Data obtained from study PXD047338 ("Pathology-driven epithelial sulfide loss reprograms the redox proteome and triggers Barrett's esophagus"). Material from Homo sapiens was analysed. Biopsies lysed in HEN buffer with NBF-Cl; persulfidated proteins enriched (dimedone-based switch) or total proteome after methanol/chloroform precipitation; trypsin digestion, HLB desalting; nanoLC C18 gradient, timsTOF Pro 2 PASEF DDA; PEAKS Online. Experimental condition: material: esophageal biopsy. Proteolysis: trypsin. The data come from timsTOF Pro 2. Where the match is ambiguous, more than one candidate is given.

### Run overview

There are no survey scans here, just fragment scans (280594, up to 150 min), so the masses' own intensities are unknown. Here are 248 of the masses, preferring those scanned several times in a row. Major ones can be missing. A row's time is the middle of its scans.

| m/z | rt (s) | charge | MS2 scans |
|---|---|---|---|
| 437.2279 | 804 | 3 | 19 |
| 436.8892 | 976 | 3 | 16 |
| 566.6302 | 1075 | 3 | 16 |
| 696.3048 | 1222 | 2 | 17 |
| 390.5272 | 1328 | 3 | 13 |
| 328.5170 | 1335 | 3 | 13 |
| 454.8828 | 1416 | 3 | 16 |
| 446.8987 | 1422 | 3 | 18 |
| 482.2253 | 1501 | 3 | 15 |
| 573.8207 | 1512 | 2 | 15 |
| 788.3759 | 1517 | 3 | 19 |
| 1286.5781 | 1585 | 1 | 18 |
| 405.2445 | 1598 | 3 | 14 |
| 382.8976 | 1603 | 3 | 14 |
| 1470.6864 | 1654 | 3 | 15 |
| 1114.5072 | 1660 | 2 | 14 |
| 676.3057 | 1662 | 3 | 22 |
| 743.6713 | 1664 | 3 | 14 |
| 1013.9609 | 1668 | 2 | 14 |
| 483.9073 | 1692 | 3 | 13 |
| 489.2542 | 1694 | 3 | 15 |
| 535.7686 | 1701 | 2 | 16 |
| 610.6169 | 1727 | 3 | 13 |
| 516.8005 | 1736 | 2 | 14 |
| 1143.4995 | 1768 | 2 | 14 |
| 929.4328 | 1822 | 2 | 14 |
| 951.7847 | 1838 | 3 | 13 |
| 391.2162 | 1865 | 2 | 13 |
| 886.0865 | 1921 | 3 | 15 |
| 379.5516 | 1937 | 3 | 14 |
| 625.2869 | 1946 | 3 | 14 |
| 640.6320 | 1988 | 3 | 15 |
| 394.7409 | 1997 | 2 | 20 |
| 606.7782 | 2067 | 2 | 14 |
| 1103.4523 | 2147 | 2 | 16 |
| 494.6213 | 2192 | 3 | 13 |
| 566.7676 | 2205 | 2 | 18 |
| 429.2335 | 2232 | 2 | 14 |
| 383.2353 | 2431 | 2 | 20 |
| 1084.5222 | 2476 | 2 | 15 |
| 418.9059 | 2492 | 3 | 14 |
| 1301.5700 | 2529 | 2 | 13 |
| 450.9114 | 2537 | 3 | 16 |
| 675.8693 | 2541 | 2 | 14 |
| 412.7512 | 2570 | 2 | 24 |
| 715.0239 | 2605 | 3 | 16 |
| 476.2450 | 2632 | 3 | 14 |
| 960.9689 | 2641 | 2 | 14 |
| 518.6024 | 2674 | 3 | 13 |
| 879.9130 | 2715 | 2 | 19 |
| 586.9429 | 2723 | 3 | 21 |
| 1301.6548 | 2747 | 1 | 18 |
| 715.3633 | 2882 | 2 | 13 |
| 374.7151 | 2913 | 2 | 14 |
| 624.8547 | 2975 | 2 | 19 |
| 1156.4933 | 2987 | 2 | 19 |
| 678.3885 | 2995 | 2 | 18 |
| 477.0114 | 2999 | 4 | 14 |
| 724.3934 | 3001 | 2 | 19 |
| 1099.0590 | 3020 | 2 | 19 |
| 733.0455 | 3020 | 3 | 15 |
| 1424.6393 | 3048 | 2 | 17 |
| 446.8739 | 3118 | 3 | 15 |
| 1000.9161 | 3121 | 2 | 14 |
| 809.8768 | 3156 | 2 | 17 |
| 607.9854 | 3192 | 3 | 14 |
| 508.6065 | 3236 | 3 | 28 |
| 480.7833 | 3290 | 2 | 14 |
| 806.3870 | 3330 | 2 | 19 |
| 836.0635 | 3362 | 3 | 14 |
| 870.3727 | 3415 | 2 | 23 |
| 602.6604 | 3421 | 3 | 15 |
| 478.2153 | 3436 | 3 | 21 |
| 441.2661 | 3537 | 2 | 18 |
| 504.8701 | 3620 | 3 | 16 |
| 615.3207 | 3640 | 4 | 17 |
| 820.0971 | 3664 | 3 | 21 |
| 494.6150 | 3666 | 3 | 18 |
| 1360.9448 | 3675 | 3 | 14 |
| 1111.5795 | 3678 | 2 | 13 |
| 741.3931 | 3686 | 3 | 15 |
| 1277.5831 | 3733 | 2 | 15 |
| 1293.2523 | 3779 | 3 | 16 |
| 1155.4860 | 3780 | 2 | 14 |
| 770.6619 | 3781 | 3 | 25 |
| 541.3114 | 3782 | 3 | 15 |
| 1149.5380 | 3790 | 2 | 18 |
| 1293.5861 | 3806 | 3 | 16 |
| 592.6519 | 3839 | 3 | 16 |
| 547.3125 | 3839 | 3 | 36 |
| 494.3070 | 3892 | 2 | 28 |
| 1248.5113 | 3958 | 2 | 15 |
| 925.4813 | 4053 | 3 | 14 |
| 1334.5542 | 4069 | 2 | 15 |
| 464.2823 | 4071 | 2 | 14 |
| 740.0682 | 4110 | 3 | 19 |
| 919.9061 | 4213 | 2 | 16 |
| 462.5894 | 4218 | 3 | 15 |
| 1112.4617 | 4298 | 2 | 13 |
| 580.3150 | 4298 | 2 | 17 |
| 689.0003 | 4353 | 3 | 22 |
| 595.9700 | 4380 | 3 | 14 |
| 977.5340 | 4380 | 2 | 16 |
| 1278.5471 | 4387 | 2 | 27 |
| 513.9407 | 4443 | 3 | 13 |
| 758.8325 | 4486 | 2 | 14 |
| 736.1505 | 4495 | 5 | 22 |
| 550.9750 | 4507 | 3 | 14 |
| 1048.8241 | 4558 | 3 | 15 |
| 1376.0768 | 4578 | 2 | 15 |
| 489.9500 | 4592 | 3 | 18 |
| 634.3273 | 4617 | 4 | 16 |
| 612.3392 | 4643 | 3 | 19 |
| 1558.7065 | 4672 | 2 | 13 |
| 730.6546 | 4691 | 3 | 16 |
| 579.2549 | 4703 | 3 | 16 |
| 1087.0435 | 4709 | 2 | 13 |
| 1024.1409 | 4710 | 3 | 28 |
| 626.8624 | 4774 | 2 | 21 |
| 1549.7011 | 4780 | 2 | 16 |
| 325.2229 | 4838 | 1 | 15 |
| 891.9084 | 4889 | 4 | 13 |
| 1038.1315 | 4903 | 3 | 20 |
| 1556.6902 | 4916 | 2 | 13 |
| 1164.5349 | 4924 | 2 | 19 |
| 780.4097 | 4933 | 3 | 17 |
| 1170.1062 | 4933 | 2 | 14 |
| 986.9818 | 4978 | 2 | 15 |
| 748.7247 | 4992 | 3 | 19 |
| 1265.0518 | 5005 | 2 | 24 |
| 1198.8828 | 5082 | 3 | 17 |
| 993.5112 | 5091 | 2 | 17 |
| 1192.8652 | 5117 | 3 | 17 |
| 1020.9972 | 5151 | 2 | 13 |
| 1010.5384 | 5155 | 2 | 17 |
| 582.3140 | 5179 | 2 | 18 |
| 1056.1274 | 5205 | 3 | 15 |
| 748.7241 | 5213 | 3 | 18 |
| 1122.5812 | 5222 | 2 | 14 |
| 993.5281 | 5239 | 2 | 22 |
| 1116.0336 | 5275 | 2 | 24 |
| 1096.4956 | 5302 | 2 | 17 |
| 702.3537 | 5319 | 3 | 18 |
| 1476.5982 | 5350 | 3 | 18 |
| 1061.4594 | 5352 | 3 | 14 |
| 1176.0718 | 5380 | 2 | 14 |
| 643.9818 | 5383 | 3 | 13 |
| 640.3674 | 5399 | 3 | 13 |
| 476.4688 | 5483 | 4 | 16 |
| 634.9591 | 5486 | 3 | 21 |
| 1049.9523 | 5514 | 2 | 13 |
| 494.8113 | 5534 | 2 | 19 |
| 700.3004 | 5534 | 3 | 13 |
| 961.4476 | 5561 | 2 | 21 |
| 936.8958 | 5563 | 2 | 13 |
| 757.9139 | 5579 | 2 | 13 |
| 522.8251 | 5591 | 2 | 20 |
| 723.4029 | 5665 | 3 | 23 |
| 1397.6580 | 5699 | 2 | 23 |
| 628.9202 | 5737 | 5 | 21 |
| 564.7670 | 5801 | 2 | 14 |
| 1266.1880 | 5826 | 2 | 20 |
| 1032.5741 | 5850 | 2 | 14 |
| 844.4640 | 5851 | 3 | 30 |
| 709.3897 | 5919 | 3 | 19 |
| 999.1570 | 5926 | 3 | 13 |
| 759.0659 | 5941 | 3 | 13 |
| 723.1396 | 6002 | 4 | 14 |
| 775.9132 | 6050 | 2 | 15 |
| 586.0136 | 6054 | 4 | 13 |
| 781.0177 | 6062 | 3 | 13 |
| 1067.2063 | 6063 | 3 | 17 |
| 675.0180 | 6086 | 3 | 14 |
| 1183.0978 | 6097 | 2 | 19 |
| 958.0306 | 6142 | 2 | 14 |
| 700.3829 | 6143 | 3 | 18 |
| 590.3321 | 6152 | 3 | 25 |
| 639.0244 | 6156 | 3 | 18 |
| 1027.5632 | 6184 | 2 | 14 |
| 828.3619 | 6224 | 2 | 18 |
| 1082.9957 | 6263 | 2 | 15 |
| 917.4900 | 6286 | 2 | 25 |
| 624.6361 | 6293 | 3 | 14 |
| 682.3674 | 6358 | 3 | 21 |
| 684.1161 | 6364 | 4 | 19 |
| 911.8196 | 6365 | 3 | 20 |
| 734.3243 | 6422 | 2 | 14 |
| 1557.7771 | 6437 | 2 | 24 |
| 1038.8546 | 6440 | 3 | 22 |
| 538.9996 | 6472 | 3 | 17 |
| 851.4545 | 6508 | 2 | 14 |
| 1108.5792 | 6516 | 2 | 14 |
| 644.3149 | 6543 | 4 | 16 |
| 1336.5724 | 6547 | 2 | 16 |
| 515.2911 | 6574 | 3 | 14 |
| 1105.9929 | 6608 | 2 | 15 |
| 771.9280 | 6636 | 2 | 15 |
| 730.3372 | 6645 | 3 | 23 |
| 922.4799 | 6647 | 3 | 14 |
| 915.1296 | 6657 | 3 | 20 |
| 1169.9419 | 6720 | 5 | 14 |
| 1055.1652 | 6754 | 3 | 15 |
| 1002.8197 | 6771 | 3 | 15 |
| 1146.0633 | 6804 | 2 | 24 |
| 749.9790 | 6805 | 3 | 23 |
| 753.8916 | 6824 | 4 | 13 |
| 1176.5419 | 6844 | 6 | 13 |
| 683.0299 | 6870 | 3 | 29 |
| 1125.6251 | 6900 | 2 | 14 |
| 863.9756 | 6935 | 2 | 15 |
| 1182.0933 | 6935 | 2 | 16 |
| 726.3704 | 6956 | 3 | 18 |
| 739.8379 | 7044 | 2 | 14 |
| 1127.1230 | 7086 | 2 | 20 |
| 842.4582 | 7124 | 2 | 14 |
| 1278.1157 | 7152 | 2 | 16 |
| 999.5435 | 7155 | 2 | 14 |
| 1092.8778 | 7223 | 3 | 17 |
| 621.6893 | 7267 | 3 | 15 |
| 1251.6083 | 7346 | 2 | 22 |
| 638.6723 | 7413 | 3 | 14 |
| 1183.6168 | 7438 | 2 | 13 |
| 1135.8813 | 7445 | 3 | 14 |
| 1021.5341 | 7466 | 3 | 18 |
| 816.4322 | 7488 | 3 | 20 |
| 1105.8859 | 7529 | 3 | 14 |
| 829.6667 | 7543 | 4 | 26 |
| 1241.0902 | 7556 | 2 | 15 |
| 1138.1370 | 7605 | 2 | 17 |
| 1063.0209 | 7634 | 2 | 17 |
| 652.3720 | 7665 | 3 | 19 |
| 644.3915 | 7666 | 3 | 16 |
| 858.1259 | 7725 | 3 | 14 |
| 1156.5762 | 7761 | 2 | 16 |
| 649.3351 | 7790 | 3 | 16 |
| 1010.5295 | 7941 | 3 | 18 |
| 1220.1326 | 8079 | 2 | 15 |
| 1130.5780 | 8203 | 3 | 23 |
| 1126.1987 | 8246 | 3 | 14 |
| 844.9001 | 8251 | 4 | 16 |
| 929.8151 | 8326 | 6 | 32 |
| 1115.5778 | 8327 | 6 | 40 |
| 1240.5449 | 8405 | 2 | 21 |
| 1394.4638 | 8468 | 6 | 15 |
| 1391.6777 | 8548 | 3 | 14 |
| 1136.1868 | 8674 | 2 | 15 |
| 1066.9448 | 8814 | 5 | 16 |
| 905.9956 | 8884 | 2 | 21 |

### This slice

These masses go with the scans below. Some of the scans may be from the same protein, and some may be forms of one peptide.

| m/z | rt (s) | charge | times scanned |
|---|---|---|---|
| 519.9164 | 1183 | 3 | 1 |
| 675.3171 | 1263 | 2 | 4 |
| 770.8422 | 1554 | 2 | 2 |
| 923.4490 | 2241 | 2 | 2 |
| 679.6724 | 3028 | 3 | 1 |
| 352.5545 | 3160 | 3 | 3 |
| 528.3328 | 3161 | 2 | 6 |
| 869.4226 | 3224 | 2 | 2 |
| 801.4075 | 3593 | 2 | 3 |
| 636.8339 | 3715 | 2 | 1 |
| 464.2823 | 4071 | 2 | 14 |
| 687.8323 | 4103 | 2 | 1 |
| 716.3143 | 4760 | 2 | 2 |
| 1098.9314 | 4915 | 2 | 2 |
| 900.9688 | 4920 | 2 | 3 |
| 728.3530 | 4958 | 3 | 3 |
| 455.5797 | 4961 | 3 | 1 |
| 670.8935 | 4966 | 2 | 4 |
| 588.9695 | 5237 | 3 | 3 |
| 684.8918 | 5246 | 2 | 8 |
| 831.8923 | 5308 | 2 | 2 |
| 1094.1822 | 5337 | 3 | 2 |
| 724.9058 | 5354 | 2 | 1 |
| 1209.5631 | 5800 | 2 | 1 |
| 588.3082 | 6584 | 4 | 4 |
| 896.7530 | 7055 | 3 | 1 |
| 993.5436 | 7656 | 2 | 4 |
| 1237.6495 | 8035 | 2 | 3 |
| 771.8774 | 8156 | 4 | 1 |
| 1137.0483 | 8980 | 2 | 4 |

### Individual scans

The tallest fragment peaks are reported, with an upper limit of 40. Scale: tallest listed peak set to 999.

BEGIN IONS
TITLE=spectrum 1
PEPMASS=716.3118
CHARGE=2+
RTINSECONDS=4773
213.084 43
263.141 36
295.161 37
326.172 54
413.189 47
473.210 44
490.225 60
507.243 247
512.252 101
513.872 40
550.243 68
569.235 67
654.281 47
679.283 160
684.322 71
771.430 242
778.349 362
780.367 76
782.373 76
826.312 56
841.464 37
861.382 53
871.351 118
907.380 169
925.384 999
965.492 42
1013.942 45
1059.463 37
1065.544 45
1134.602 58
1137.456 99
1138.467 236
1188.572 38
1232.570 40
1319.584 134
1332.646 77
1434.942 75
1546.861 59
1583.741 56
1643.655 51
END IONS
Peak identities: 295.161 (y2 +LY); 507.243 (y4 +PD); 654.281 (y5 +M[Oxidation]); 550.243 (b4); 679.283 (b5 +E); 778.349 (b6 +V); 925.384 (b7 +M[Oxidation]); 1137.456 (b9 +PD); 569.235 (b9++); 861.382 (b7-CH4SO); 907.380 (b7-H2O); 213.084 (int(PD)); 326.172 (int(PDL)); 512.252 (int(PWEV))
Matches:
- EHPWEVM[Oxidation]PDLY 99%
From: Small ribosomal subunit protein uS2 (RPSA, P08865) (or a close relative)

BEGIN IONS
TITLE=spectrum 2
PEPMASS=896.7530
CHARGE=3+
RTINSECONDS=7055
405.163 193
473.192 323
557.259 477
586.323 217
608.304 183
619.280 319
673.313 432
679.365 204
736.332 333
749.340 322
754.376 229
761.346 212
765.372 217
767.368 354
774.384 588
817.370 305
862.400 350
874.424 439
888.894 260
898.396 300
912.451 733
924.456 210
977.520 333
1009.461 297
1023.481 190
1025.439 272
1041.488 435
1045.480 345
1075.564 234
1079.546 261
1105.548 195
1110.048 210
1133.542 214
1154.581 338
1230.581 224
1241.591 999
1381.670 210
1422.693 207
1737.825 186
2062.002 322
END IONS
Peak identities: 765.372 (y6); 912.451 (y7 +F); 1041.488 (y8 +E); 1154.581 (y9 +I); 1241.591 (y10 +S); 473.192 (b4); 673.313 (b6 +IS); 1023.481 (y8-H2O)
Matches:
- TENQISSLEAM[Oxidation]VQSIEFTQIEM[Oxidation]K 90%
From: Charged multivesicular body protein 6 (CHMP6, Q96FZ7)

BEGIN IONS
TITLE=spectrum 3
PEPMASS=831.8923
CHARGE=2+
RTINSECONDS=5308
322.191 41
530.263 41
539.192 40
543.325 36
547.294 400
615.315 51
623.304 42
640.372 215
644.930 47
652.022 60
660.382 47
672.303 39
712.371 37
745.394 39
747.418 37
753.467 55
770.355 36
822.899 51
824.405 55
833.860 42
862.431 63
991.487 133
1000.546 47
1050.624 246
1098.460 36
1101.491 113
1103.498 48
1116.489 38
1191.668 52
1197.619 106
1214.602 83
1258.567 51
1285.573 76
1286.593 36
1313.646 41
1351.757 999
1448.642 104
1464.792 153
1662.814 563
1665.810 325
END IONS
Peak identities: 322.191 (y2 +FR); 547.294 (y4 +PQ); 660.382 (y5 +I); 747.418 (y6 +S); 862.431 (y7 +D); 991.487 (y8 +E); 1285.573 (y10 +FM[Oxidation]); 1448.642 (y11 +Y); 672.303 (b5); 1116.489 (b9); 530.263 (y4-NH3); 1098.460 (b9-H2O); 822.899 (parent-H2O++)
Matches:
- ITYFM[Oxidation]EDSIPQFR 99%
From: Cadherin EGF LAG seven-pass G-type receptor 2 (CELSR2, Q9HCU4)

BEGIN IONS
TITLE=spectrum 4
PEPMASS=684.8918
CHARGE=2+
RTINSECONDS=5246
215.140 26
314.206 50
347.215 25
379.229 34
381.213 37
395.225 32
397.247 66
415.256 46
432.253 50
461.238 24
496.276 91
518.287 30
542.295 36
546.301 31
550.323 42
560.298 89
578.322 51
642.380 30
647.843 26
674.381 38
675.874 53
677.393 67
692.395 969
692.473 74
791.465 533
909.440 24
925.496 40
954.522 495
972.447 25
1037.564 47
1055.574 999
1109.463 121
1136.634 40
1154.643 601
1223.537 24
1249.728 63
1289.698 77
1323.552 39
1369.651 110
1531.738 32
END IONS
Peak identities: 395.225 (y3 +TFK); 496.276 (y4 +T); 692.395 (y6 +PV); 791.465 (y7 +V); 954.522 (y8 +Y); 1055.574 (y9 +T); 1154.643 (y10 +V); 215.140 (b2 +TL); 314.206 (b3 +V); 415.256 (b4 +T); 578.322 (b5 +Y); 677.393 (b6 +V); 674.381 (y6-H2O); 1037.564 (y9-H2O); 1136.634 (y10-H2O); 1249.728 (y11-H2O); 397.247 (b4-H2O); 560.298 (b5-H2O); 550.323 (a5); 675.874 (parent-H2O++); 461.238 (int(TYVP))
Matches:
- TLVTYVPVTTFK 99%
From: Large ribosomal subunit protein eL31 (RPL31, P62899)

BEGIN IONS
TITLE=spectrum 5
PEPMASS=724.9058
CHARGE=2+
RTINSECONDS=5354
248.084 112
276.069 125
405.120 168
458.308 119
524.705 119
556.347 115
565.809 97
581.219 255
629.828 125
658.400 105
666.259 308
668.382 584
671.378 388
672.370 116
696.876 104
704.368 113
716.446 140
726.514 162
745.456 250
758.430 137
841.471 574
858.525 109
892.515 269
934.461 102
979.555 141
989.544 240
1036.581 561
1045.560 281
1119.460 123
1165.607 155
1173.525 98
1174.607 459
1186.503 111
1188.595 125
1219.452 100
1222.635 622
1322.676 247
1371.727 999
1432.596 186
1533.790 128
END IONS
Peak identities: 458.308 (y4); 745.456 (y7 +STV); 892.515 (y8 +F); 979.555 (y9 +S); 1036.581 (y10 +G); 1165.607 (y11 +E); 1222.635 (y12 +G); 704.368 (b7)
Matches:
- ILGEGSFSTVVLAR 99%
From: 3-phosphoinositide-dependent protein kinase 1 (PDPK1, O15530) (or a close relative)

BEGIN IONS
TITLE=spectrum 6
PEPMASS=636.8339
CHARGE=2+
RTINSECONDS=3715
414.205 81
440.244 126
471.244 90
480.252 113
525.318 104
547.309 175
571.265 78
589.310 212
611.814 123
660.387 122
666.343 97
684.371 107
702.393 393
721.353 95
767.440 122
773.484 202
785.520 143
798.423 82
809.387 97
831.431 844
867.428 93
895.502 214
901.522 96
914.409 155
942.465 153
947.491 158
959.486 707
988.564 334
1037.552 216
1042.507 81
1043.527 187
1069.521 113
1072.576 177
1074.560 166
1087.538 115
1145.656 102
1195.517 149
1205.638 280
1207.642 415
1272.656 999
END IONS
Peak identities: 589.310 (y5); 702.393 (y6 +L); 831.431 (y7 +E); 959.486 (y8 +Q); 480.252 (y8++); 1072.576 (y9 +I); 571.265 (b5); 767.440 (y7-CH4SO); 942.465 (y8-NH3); 471.244 (y8-H2O++); 666.343 (b6-H2O); 1272.656 (parent)
Matches:
- AEIQELAM[Oxidation]VPR 99%
From: DNA-directed RNA polymerase II subunit RPB1 (POLR2A, P24928)

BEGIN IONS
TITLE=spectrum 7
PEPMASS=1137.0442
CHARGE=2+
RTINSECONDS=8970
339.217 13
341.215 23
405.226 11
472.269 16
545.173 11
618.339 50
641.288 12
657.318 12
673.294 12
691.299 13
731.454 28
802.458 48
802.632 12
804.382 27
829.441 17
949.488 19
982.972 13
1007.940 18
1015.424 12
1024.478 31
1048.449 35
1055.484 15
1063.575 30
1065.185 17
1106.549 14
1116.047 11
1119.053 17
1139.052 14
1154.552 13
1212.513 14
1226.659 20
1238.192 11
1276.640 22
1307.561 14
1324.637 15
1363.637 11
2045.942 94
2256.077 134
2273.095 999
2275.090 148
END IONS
Peak identities: 618.339 (y5); 802.458 (y7 +AI); 949.488 (y8 +M[Oxidation]); 2045.942 (y17); 341.215 (b3 +VQL); 657.318 (b6 +SND); 804.382 (b7 +F); 1048.449 (b9 +DE); 472.269 (y4-NH3); 1307.561 (b11-NH3)
Matches:
- VQLSNDFDEYIM[Oxidation]AIEQTIK 90%
From: Complement C3 (C3, P01024)

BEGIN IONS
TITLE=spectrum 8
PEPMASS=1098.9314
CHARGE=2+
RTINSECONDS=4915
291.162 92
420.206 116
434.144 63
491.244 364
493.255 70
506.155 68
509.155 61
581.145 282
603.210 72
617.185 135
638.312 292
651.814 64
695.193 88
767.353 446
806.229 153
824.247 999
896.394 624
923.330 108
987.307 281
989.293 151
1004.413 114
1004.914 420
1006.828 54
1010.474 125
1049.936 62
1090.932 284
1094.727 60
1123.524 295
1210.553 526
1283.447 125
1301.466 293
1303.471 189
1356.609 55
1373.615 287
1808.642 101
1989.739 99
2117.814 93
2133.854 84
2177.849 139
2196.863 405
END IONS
Peak identities: 291.162 (y3 +GSK); 420.206 (y4 +E); 491.244 (y5 +A); 638.312 (y6 +F); 767.353 (y7 +E); 896.394 (y8 +E); 1123.524 (y10 +NI); 1210.553 (y11 +S); 1373.615 (y12 +Y); 1004.413 (y17++); 695.193 (b5); 824.247 (b6 +E); 987.307 (b7 +Y); 1301.466 (b10 +SNI); 1356.609 (y12-NH3); 806.229 (b6-H2O); 1283.447 (b10-H2O); 506.155 (int(EDM[Oxidation]N))
Matches:
- [Acetyl]-M[Oxidation]EDM[Oxidation]NEYSNIEEFAEGSK 99%
From: Heterogeneous nuclear ribonucleoprotein D-like (HNRNPDL, O14979)

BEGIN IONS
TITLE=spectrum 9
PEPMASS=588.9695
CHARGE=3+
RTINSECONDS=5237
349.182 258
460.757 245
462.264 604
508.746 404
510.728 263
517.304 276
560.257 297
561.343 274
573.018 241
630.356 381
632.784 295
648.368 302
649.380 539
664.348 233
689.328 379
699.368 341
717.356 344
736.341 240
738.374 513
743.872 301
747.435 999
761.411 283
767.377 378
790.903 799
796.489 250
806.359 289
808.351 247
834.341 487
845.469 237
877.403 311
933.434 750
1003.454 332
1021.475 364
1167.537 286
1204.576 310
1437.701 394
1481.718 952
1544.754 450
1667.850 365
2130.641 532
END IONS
Peak identities: 349.182 (y3 +SSR); 462.264 (y4 +I); 561.343 (y5 +V); 648.368 (y6 +S); 747.435 (y7 +V); 1481.718 (y14); 790.903 (y15++ +V); 1204.576 (b12); 630.356 (y6-H2O)
Matches:
- AIVAIENPADVSVISSR and an aluminium ion in place of three protons (+23.958 Da), position not fixed by the fragments 40%
From: Small ribosomal subunit protein uS2 (RPSA, P08865) (or a close relative), if the peptide is right

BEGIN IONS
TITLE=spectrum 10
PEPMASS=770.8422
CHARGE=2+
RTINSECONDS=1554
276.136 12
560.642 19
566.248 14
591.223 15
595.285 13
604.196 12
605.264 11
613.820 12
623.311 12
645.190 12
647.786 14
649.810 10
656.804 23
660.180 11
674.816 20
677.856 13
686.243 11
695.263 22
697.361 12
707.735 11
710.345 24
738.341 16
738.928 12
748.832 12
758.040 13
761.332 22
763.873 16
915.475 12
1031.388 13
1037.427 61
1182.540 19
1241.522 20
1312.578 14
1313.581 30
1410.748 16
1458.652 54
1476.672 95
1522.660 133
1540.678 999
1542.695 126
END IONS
Peak identities: 710.345 (y6); 1037.427 (y9 +PDD); 1312.578 (y11 +M[Oxidation]K); 647.786 (y11-H2O++); 1540.678 (parent)
Matches:
- EVM[Oxidation]KPDDDETFAK 90%
From: Supervillin (SVIL, O95425)

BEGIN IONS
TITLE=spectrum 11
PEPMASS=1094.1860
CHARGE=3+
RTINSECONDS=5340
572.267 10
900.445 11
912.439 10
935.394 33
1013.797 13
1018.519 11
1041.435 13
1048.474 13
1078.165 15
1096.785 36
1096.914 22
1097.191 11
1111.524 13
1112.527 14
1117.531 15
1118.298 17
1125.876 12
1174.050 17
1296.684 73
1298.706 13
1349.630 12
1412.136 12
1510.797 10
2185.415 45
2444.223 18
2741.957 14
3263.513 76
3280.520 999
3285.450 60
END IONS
Peak identities: no ion series assigned
Matches: no confident match

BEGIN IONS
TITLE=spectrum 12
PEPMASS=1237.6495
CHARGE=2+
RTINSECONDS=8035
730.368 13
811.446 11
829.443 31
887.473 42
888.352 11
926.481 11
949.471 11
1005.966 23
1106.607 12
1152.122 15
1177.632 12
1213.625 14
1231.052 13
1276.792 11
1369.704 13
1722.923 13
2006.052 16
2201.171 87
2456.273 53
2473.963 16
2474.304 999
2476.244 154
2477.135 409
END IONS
Peak identities: 1106.607 (y9); 1177.632 (y10 +A); 2201.171 (y21); 730.368 (b7); 829.443 (b8 +V); 811.446 (b8-H2O); 2474.304 (parent)
Matches:
- ATTPVIM[Oxidation]VGPGTGVAPFIGFIQER 60%
From: NADPH--cytochrome P450 reductase (POR, P16435), if the peptide is right

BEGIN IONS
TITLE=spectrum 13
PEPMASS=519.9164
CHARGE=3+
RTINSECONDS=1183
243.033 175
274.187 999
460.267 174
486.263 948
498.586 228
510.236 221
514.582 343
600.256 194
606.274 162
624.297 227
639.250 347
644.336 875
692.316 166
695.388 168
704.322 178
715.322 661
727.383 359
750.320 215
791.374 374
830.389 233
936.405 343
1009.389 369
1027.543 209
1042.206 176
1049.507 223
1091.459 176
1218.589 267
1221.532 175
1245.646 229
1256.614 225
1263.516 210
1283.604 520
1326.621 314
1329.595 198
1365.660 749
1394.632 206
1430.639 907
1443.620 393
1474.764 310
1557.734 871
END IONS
Peak identities: 274.187 (y2 +VR); 486.263 (y4 +PD); 644.336 (y6 +GT); 791.374 (y7 +M[Oxidation]); 606.274 (y10++ +M[Dioxidation]KE); 715.322 (y12++ +FA); 510.236 (b4); 692.316 (b12++); 498.586 (parent-CH4SO+++); 1557.734 (parent)
Matches:
- KFAM[Dioxidation]KEM[Oxidation]GTPDVR 90%
From: Large ribosomal subunit protein eL31 (RPL31, P62899)

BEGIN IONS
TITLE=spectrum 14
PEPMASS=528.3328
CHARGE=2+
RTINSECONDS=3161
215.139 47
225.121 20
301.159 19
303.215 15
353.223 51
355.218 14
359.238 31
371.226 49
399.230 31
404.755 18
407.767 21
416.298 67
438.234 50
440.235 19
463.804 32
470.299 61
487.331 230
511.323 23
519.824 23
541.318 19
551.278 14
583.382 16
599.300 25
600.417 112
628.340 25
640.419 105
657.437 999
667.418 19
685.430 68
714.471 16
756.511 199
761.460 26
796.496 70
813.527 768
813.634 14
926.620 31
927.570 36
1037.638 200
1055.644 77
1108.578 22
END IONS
Peak identities: 303.215 (y2 +RK); 416.298 (y3 +L); 487.331 (y4 +A); 600.417 (y5 +I); 657.437 (y6 +G); 756.511 (y7 +V); 813.527 (y8 +G); 926.620 (y9 +L); 463.804 (y9++); 399.230 (b4); 583.382 (y5-NH3); 640.419 (y6-NH3); 796.496 (y8-NH3); 225.121 (b2-H2O); 438.234 (b5-H2O); 215.139 (a2); 371.226 (a4); 519.824 (parent-NH3++)
Matches:
- ELGVGIALRK 99%
From: Fatty acid-binding protein 5 (FABP5, Q01469)

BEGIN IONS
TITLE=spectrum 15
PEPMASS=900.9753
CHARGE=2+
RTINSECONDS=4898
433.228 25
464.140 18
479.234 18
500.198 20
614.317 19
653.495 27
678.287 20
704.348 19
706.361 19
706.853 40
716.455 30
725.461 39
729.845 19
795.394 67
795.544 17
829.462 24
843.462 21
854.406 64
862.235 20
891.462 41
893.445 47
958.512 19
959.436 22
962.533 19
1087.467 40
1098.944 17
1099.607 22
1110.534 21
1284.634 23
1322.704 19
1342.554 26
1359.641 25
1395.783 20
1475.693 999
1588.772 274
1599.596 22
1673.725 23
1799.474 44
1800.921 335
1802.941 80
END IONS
Peak identities: 829.462 (y7); 958.512 (y8 +E); 1475.693 (y13); 1588.772 (y14 +L); 1284.634 (b12); 729.845 (y13-NH3++); 1800.921 (parent)
Matches:
- LVLPSGM[Oxidation]EELQAQLEK 90%
From: Polyunsaturated fatty acid lipoxygenase ALOX12 (ALOX12, P18054)

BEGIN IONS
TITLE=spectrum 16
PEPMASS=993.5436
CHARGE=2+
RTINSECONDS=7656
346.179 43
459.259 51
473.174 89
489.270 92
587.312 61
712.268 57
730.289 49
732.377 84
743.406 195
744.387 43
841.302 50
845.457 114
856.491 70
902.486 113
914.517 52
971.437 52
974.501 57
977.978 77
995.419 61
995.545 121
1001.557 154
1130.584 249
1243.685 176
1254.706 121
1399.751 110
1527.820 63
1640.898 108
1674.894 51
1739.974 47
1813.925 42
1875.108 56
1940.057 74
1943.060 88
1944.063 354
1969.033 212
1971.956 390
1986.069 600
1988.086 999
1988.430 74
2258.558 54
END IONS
Peak identities: 732.377 (y6); 845.457 (y7 +L); 974.501 (y8 +E); 1130.584 (y10 +GV); 1243.685 (y11 +I); 1399.751 (y13 +GV); 1527.820 (y15 +GA); 1640.898 (y16 +I); 1739.974 (y17 +V); 346.179 (b3 +M[Oxidation]VV); 459.259 (b4 +I); 587.312 (b6 +GA); 743.406 (b8 +GV); 856.491 (b9 +I); 1254.706 (b13); 1986.069 (parent)
Matches:
- M[Oxidation]VVIGAGVIGVELGSVWQR 99%
From: Dihydrolipoyl dehydrogenase, mitochondrial (DLD, P09622)

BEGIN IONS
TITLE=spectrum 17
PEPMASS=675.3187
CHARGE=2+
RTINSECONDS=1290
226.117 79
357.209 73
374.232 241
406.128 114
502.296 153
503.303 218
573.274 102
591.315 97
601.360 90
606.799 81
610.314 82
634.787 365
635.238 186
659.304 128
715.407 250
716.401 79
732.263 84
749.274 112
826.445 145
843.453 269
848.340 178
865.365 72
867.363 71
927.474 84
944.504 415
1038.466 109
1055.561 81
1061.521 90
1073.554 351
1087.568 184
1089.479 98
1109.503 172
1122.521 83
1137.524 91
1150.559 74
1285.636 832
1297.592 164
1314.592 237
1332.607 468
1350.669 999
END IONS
Peak identities: 502.296 (y4); 601.360 (y5 +V); 715.407 (y6 +N); 843.453 (y7 +Q); 944.504 (y8 +T); 1073.554 (y9 +E); 406.128 (b3 +M[Oxidation]EE); 635.238 (b5 +TQ); 749.274 (b6 +N); 848.340 (b7 +V); 1089.479 (b9 +QL); 357.209 (y3-NH3); 826.445 (y7-NH3); 927.474 (y8-NH3); 1055.561 (y9-H2O); 732.263 (b6-NH3)
Matches:
- M[Oxidation]EETQNVQLNK 99%
From: Vacuolar protein sorting-associated protein 37B (VPS37B, Q9H9H4)

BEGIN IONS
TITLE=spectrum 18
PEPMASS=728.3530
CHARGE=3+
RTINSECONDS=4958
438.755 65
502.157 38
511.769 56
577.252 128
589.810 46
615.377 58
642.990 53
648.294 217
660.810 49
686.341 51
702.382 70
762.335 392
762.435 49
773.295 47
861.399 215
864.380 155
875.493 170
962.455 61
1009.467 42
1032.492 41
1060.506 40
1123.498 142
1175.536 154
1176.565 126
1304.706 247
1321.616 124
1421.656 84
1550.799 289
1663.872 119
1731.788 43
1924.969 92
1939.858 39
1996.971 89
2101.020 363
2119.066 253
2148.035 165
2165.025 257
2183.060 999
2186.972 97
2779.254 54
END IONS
Peak identities: 615.377 (y5); 875.493 (y7 +PY); 511.769 (y8++ +M[Oxidation]); 1304.706 (y11 +KPG); 702.382 (y12++ +V); 1996.971 (y17)
Matches:
- EGADM[Dioxidation]LMVKPGM[Oxidation]PYLDIVR 25%
- EGADMLM[Dioxidation]VKPGM[Oxidation]PYLDIVR 10%
The fragments leave the site open.
From: Delta-aminolevulinic acid dehydratase (ALAD, P13716), if the peptide is right

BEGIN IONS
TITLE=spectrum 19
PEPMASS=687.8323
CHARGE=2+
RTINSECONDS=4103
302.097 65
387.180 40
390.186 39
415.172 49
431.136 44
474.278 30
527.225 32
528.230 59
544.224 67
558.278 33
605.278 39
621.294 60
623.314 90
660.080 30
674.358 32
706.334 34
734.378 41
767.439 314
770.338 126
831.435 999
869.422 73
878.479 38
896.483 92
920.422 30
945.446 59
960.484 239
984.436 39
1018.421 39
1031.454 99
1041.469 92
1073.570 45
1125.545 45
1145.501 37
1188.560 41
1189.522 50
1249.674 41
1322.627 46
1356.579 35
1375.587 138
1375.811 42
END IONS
Peak identities: 621.294 (y5); 734.378 (y6 +I); 831.435 (y7 +P); 960.484 (y8 +E); 1073.570 (y9 +L); 302.097 (b3 +ADD); 544.224 (b5 +LE); 767.439 (y7-CH4SO); 896.483 (y8-CH4SO)
Matches:
- ADDLEPIM[Oxidation]ELGR 90%
From: Dual specificity mitogen-activated protein kinase kinase 6 (MAP2K6, P52564)

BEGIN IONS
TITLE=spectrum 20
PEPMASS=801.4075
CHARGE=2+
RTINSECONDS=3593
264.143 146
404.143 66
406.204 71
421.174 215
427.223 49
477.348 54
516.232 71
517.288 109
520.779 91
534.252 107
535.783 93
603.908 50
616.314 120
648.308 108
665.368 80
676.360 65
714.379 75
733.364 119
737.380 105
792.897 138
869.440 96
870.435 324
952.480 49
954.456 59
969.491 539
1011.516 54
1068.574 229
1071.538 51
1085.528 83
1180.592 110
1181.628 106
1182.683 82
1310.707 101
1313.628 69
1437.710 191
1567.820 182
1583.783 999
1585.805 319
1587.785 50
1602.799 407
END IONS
Peak identities: 517.288 (y5); 733.364 (y7 +TD); 870.435 (y8 +H); 969.491 (y9 +V); 1068.574 (y10 +V); 1181.628 (y11 +L); 1310.707 (y12 +E); 737.380 (y13++ +Y); 421.174 (b3 +QYE); 534.252 (b4 +L); 869.440 (b7 +VVH); 1085.528 (b9 +TD); 1313.628 (b11 +ID); 404.143 (b3-NH3); 714.379 (b6-H2O); 952.480 (b8-H2O); 1180.592 (b10-H2O); 648.308 (b11-H2O++); 1437.710 (b13-H2O); 792.897 (parent-NH3++)
Matches:
- QYELVVHTDIDAAK 99%
From: NADPH--cytochrome P450 reductase (POR, P16435)

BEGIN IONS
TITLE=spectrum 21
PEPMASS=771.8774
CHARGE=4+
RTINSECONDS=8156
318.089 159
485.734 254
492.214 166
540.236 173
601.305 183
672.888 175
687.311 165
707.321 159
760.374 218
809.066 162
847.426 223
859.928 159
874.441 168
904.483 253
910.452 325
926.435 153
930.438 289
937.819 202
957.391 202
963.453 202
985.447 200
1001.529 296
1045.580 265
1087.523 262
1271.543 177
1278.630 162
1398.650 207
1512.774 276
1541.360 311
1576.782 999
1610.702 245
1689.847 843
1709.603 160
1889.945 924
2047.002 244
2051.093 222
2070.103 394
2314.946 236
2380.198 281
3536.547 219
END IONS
Peak identities: 760.374 (y13++); 1576.782 (y14 +G); 1689.847 (y15 +L); 1889.945 (y17 +AE); 2380.198 (y21); 1512.774 (y14-CH4SO); 540.236 (b5-H2O); 687.311 (b6-H2O)
Matches:
- DVQNTFYDIVAELGAM[Oxidation]EHAQAVDYIKK 60%
From: NADPH--cytochrome P450 reductase (POR, P16435), if the peptide is right

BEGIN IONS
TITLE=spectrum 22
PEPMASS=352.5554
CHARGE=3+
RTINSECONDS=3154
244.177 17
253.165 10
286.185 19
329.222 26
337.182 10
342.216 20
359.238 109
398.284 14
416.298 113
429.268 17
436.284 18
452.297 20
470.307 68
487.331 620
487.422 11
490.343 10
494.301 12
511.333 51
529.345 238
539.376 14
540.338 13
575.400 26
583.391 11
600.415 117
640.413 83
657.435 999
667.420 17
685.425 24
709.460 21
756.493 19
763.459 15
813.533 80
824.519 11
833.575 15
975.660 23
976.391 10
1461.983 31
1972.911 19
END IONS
Same neutral mass as scan 14, in a different charge state and at about the same time. Shared peaks include scan 14's y3, y4, y5, y6 and y8.
Peak identities: 416.298 (y3 +LRK); 487.331 (y4 +A); 600.415 (y5 +I); 657.435 (y6 +G); 329.222 (y6++); 813.533 (y8 +GV); 286.185 (y2-NH3); 398.284 (y3-H2O); 470.307 (y4-NH3); 583.391 (y5-NH3); 640.413 (y6-NH3)
Matches:
- ELGVGIALRK 99%
From: Fatty acid-binding protein 5 (FABP5, Q01469)

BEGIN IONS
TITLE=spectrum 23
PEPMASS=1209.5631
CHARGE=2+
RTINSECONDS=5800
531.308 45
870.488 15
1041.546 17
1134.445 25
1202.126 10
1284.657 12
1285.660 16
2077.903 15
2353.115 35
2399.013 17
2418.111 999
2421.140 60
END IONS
Peak identities: 531.308 (y5); 870.488 (y8 +PLE); 1284.657 (y12); 1134.445 (b11); 2418.111 (parent); 1285.660 (y12 13C)
Matches:
- M[Oxidation]GDEGGESELLGEDLPLEPSVTK 60%
From: C-Jun-amino-terminal kinase-interacting protein 4 (SPAG9, O60271), if the peptide is right

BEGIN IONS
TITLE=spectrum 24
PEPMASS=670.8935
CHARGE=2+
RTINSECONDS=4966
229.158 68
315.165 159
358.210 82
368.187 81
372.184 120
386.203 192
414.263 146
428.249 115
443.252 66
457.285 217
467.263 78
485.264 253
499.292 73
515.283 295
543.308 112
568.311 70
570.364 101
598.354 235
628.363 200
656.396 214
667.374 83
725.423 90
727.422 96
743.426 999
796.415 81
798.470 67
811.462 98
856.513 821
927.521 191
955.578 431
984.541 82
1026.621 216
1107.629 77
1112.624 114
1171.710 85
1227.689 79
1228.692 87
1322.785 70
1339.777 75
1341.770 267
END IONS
Peak identities: 229.158 (y2 +PL); 414.263 (y4 +GK); 543.308 (y5 +E); 656.396 (y6 +L); 743.426 (y7 +S); 856.513 (y8 +I); 955.578 (y9 +V); 1026.621 (y10 +A); 1227.689 (y13 +GGS); 315.165 (b4); 386.203 (b5 +A); 485.264 (b6 +V); 598.354 (b7 +I); 798.470 (b9 +SL); 927.521 (b10 +E); 984.541 (b11 +G); 1112.624 (b12 +K); 725.423 (y7-H2O); 368.187 (b5-H2O); 467.263 (b6-H2O); 667.374 (b8-H2O); 358.210 (a5); 428.249 (int(LEGK)); 443.252 (int(ISLE)); 1228.692 (y13 13C)
Matches:
- LGGSAVISLEGKPL 99%
From: Cofilin-1 (CFL1, P23528)

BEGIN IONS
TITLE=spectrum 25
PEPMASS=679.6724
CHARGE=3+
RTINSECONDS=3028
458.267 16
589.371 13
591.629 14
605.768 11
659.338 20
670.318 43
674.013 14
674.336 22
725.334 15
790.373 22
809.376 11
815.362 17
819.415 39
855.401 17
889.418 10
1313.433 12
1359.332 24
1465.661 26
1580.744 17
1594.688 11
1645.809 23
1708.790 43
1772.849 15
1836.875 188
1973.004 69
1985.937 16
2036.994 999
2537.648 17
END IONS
Peak identities: 819.415 (y7); 790.373 (y13++); 1708.790 (y14 +E); 1836.875 (y15 +K); 458.267 (b4); 889.418 (b15++); 725.334 (y12-NH3++)
Matches:
- SLKELQEM[Oxidation]DKDDESLIK 90%
From: Rho GDP-dissociation inhibitor 2 (ARHGDIB, P52566)

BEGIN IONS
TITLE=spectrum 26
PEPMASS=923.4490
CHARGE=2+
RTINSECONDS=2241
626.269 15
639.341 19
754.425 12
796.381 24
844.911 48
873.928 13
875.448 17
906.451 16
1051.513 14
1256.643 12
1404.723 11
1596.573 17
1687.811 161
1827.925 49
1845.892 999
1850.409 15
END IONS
Peak identities: 639.341 (y7); 906.451 (y10 +PP[Oxidation]G); 1404.723 (y16); 1687.811 (y19 +P[Oxidation]P[Oxidation]G); 626.269 (b7); 796.381 (b9 +GI); 1845.892 (parent)
Matches:
- TGP[Oxidation]P[Oxidation]GPSGISGPP[Oxidation]GPP[Oxidation]GPAGK 15%
- TGPP[Oxidation]GP[Oxidation]SGISGPP[Oxidation]GPP[Oxidation]GPAGK 15%
The fragments leave the site open.
From: Collagen alpha-2(I) chain (COL1A2, P08123), if the peptide is right

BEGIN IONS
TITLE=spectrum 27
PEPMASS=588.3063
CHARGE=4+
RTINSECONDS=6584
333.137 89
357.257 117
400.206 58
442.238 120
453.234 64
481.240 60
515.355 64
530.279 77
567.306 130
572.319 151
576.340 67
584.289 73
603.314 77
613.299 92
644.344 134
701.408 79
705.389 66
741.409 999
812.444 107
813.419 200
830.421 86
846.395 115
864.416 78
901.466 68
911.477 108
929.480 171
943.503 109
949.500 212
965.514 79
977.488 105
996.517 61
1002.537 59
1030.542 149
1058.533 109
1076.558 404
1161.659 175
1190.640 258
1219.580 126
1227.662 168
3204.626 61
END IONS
Peak identities: 741.409 (y7); 812.444 (y8 +A); 830.421 (b7); 929.480 (b8 +V); 1076.558 (b9 +F); 996.517 (y9-H2O); 911.477 (b8-H2O); 1058.533 (b9-H2O)
Matches:
- ESKKEDLVFIFW[Oxidation]APESAPLK 35%
From: Cofilin-1 (CFL1, P23528) (or a close relative), if the peptide is right

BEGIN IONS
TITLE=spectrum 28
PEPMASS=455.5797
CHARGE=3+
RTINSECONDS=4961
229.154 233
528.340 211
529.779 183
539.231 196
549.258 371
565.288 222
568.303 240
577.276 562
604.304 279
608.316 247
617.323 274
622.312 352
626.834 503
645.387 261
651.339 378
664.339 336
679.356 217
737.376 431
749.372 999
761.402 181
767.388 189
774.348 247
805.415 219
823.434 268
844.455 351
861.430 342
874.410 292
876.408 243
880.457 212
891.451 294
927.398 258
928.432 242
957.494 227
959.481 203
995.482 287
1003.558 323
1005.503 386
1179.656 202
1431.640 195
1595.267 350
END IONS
Peak identities: 229.154 (y2 +PL); 767.388 (y7); 880.457 (y8 +I); 617.323 (b13++); 549.258 (y5-H2O); 749.372 (y7-H2O); 608.316 (b13-H2O++)
Matches:
- LGGSAVISLEGKPL and an aluminium ion in place of three protons (+23.958 Da), position not fixed by the fragments 40%
From: Cofilin-1 (CFL1, P23528), if the peptide is right

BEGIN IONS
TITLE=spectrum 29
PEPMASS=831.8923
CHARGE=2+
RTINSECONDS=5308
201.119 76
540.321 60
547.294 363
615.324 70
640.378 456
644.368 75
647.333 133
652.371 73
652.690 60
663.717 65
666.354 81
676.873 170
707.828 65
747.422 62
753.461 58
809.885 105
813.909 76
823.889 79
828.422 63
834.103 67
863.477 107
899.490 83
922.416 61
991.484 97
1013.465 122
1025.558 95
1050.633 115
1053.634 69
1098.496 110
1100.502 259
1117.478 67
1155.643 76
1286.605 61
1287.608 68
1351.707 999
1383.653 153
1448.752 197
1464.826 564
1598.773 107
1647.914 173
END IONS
Same precursor as scan 3 and at about the same time. The peaks in common include that scan's y4, y6 and y8.
Peak identities: 547.294 (y4); 747.422 (y6 +SI); 991.484 (y8 +ED); 1098.496 (b9-H2O)
Matches:
- ITYFM[Oxidation]EDSIPQFR 90%
From: Cadherin EGF LAG seven-pass G-type receptor 2 (CELSR2, Q9HCU4)

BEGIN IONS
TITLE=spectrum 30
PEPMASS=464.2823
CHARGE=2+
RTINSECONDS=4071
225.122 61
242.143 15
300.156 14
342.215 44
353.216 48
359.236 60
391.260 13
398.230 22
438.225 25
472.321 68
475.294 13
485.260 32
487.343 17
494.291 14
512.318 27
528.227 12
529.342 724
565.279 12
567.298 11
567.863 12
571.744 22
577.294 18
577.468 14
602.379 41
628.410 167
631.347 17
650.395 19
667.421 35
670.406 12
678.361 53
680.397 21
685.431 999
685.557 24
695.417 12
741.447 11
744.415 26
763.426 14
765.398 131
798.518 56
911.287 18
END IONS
Against scan 22, the neutral mass is about 128.09 Da lighter. Moved by the same mass: scan 22's y4 to 359.236 (y3 here), y5 to 472.321 (y4 here), y6 to 529.342 (y5 here), y8 to 685.431 (y7 here).
Peak identities: 359.236 (y3 +ALR); 472.321 (y4 +I); 529.342 (y5 +G); 628.410 (y6 +V); 685.431 (y7 +G); 798.518 (y8 +L); 300.156 (b3 +ELG); 342.215 (y3-NH3); 512.318 (y5-NH3); 225.122 (b2-H2O)
Matches:
- ELGVGIALR 99%
From: Fatty acid-binding protein 5 (FABP5, Q01469)

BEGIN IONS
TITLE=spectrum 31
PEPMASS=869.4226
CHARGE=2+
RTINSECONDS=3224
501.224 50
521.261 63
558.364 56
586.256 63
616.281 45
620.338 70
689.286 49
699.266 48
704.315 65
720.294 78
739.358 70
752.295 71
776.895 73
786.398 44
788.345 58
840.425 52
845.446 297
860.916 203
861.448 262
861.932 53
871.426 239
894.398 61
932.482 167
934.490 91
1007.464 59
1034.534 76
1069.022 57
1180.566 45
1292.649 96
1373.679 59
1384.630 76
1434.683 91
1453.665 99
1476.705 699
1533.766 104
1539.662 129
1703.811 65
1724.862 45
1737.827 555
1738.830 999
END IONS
Peak identities: 620.338 (y5); 845.446 (y7 +PQ); 932.482 (y8 +S); 1292.649 (y12); 1476.705 (y13-H2O); 739.358 (y13-NH3++); 586.256 (b6-H2O); 788.345 (b8-H2O); 860.916 (parent-NH3++)
Matches:
- VSGW[Oxidation]GTTTSPQVNYPK 35%
From: Kallikrein-13 (KLK13, Q9UKR3), if the peptide is right

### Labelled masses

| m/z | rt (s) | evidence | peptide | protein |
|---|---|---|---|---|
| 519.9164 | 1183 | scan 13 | KFAM[Dioxidation]KEM[Oxidation]GTPDVR | RPL31 |
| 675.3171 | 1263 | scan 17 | M[Oxidation]EETQNVQLNK | VPS37B |
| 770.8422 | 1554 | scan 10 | EVM[Oxidation]KPDDDETFAK | SVIL |
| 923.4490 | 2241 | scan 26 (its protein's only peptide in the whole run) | TGP[Oxidation]P[Oxidation]GPSGISGPP[Oxidation]GPP[Oxidation]GPAGK (only a guess) | COL1A2, if the peptide is right (rests on one peptide) |
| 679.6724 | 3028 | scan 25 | SLKELQEM[Oxidation]DKDDESLIK | ARHGDIB |
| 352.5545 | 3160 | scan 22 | ELGVGIALRK | FABP5 |
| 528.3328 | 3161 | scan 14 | ELGVGIALRK | FABP5 |
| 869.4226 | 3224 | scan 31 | VSGW[Oxidation]GTTTSPQVNYPK (only a guess) | KLK13, if the peptide is right |
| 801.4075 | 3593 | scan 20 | QYELVVHTDIDAAK | POR |
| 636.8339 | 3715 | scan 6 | AEIQELAM[Oxidation]VPR | POLR2A |
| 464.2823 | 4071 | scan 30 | ELGVGIALR | FABP5 |
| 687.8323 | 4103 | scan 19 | ADDLEPIM[Oxidation]ELGR | MAP2K6 |
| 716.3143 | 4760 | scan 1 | EHPWEVM[Oxidation]PDLY | RPSA (or a close relative) |
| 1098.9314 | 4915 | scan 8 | [Acetyl]-M[Oxidation]EDM[Oxidation]NEYSNIEEFAEGSK | HNRNPDL |
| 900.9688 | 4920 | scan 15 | LVLPSGM[Oxidation]EELQAQLEK | ALOX12 |
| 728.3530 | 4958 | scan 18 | EGADM[Dioxidation]LMVKPGM[Oxidation]PYLDIVR (only a guess) | ALAD, if the peptide is right |
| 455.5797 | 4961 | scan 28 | LGGSAVISLEGKPL with an aluminium ion in place of three protons (+23.958 Da); the site is not settled (only a guess) | CFL1, if the peptide is right |
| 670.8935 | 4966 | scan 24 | LGGSAVISLEGKPL | CFL1 |
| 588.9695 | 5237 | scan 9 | AIVAIENPADVSVISSR with an aluminium ion in place of three protons (+23.958 Da) (unlocalised) (only a guess) | RPSA (or a close relative), if the peptide is right |
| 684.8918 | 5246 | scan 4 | TLVTYVPVTTFK | RPL31 |
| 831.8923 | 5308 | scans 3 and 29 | ITYFM[Oxidation]EDSIPQFR | CELSR2 |
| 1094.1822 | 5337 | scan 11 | unassigned | - |
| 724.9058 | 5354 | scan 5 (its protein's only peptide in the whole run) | ILGEGSFSTVVLAR | PDPK1 (or a close relative) (rests on one peptide) |
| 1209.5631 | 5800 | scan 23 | M[Oxidation]GDEGGESELLGEDLPLEPSVTK (uncertain) | SPAG9, if the peptide is right |
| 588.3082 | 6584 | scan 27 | ESKKEDLVFIFW[Oxidation]APESAPLK (only a guess) | CFL1 (or a close relative), if the peptide is right |
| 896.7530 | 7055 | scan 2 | TENQISSLEAM[Oxidation]VQSIEFTQIEM[Oxidation]K | CHMP6 |
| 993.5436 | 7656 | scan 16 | M[Oxidation]VVIGAGVIGVELGSVWQR | DLD |
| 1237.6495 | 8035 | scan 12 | ATTPVIM[Oxidation]VGPGTGVAPFIGFIQER (uncertain) | POR, if the peptide is right |
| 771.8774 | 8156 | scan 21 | DVQNTFYDIVAELGAM[Oxidation]EHAQAVDYIKK (uncertain) | POR, if the peptide is right |
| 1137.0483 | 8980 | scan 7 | VQLSNDFDEYIM[Oxidation]AIEQTIK | C3 |

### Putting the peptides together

- Scans 4 and 13: 2 peptides of Large ribosomal subunit protein eL31 (RPL31, P62899). These scans cover residues 51-63 and 104-115 of its 125 residues.
- Scans 14, 22 and 30: 2 peptides of Fatty acid-binding protein 5 (FABP5, Q01469). These scans cover residues 25-34 of its 135 residues.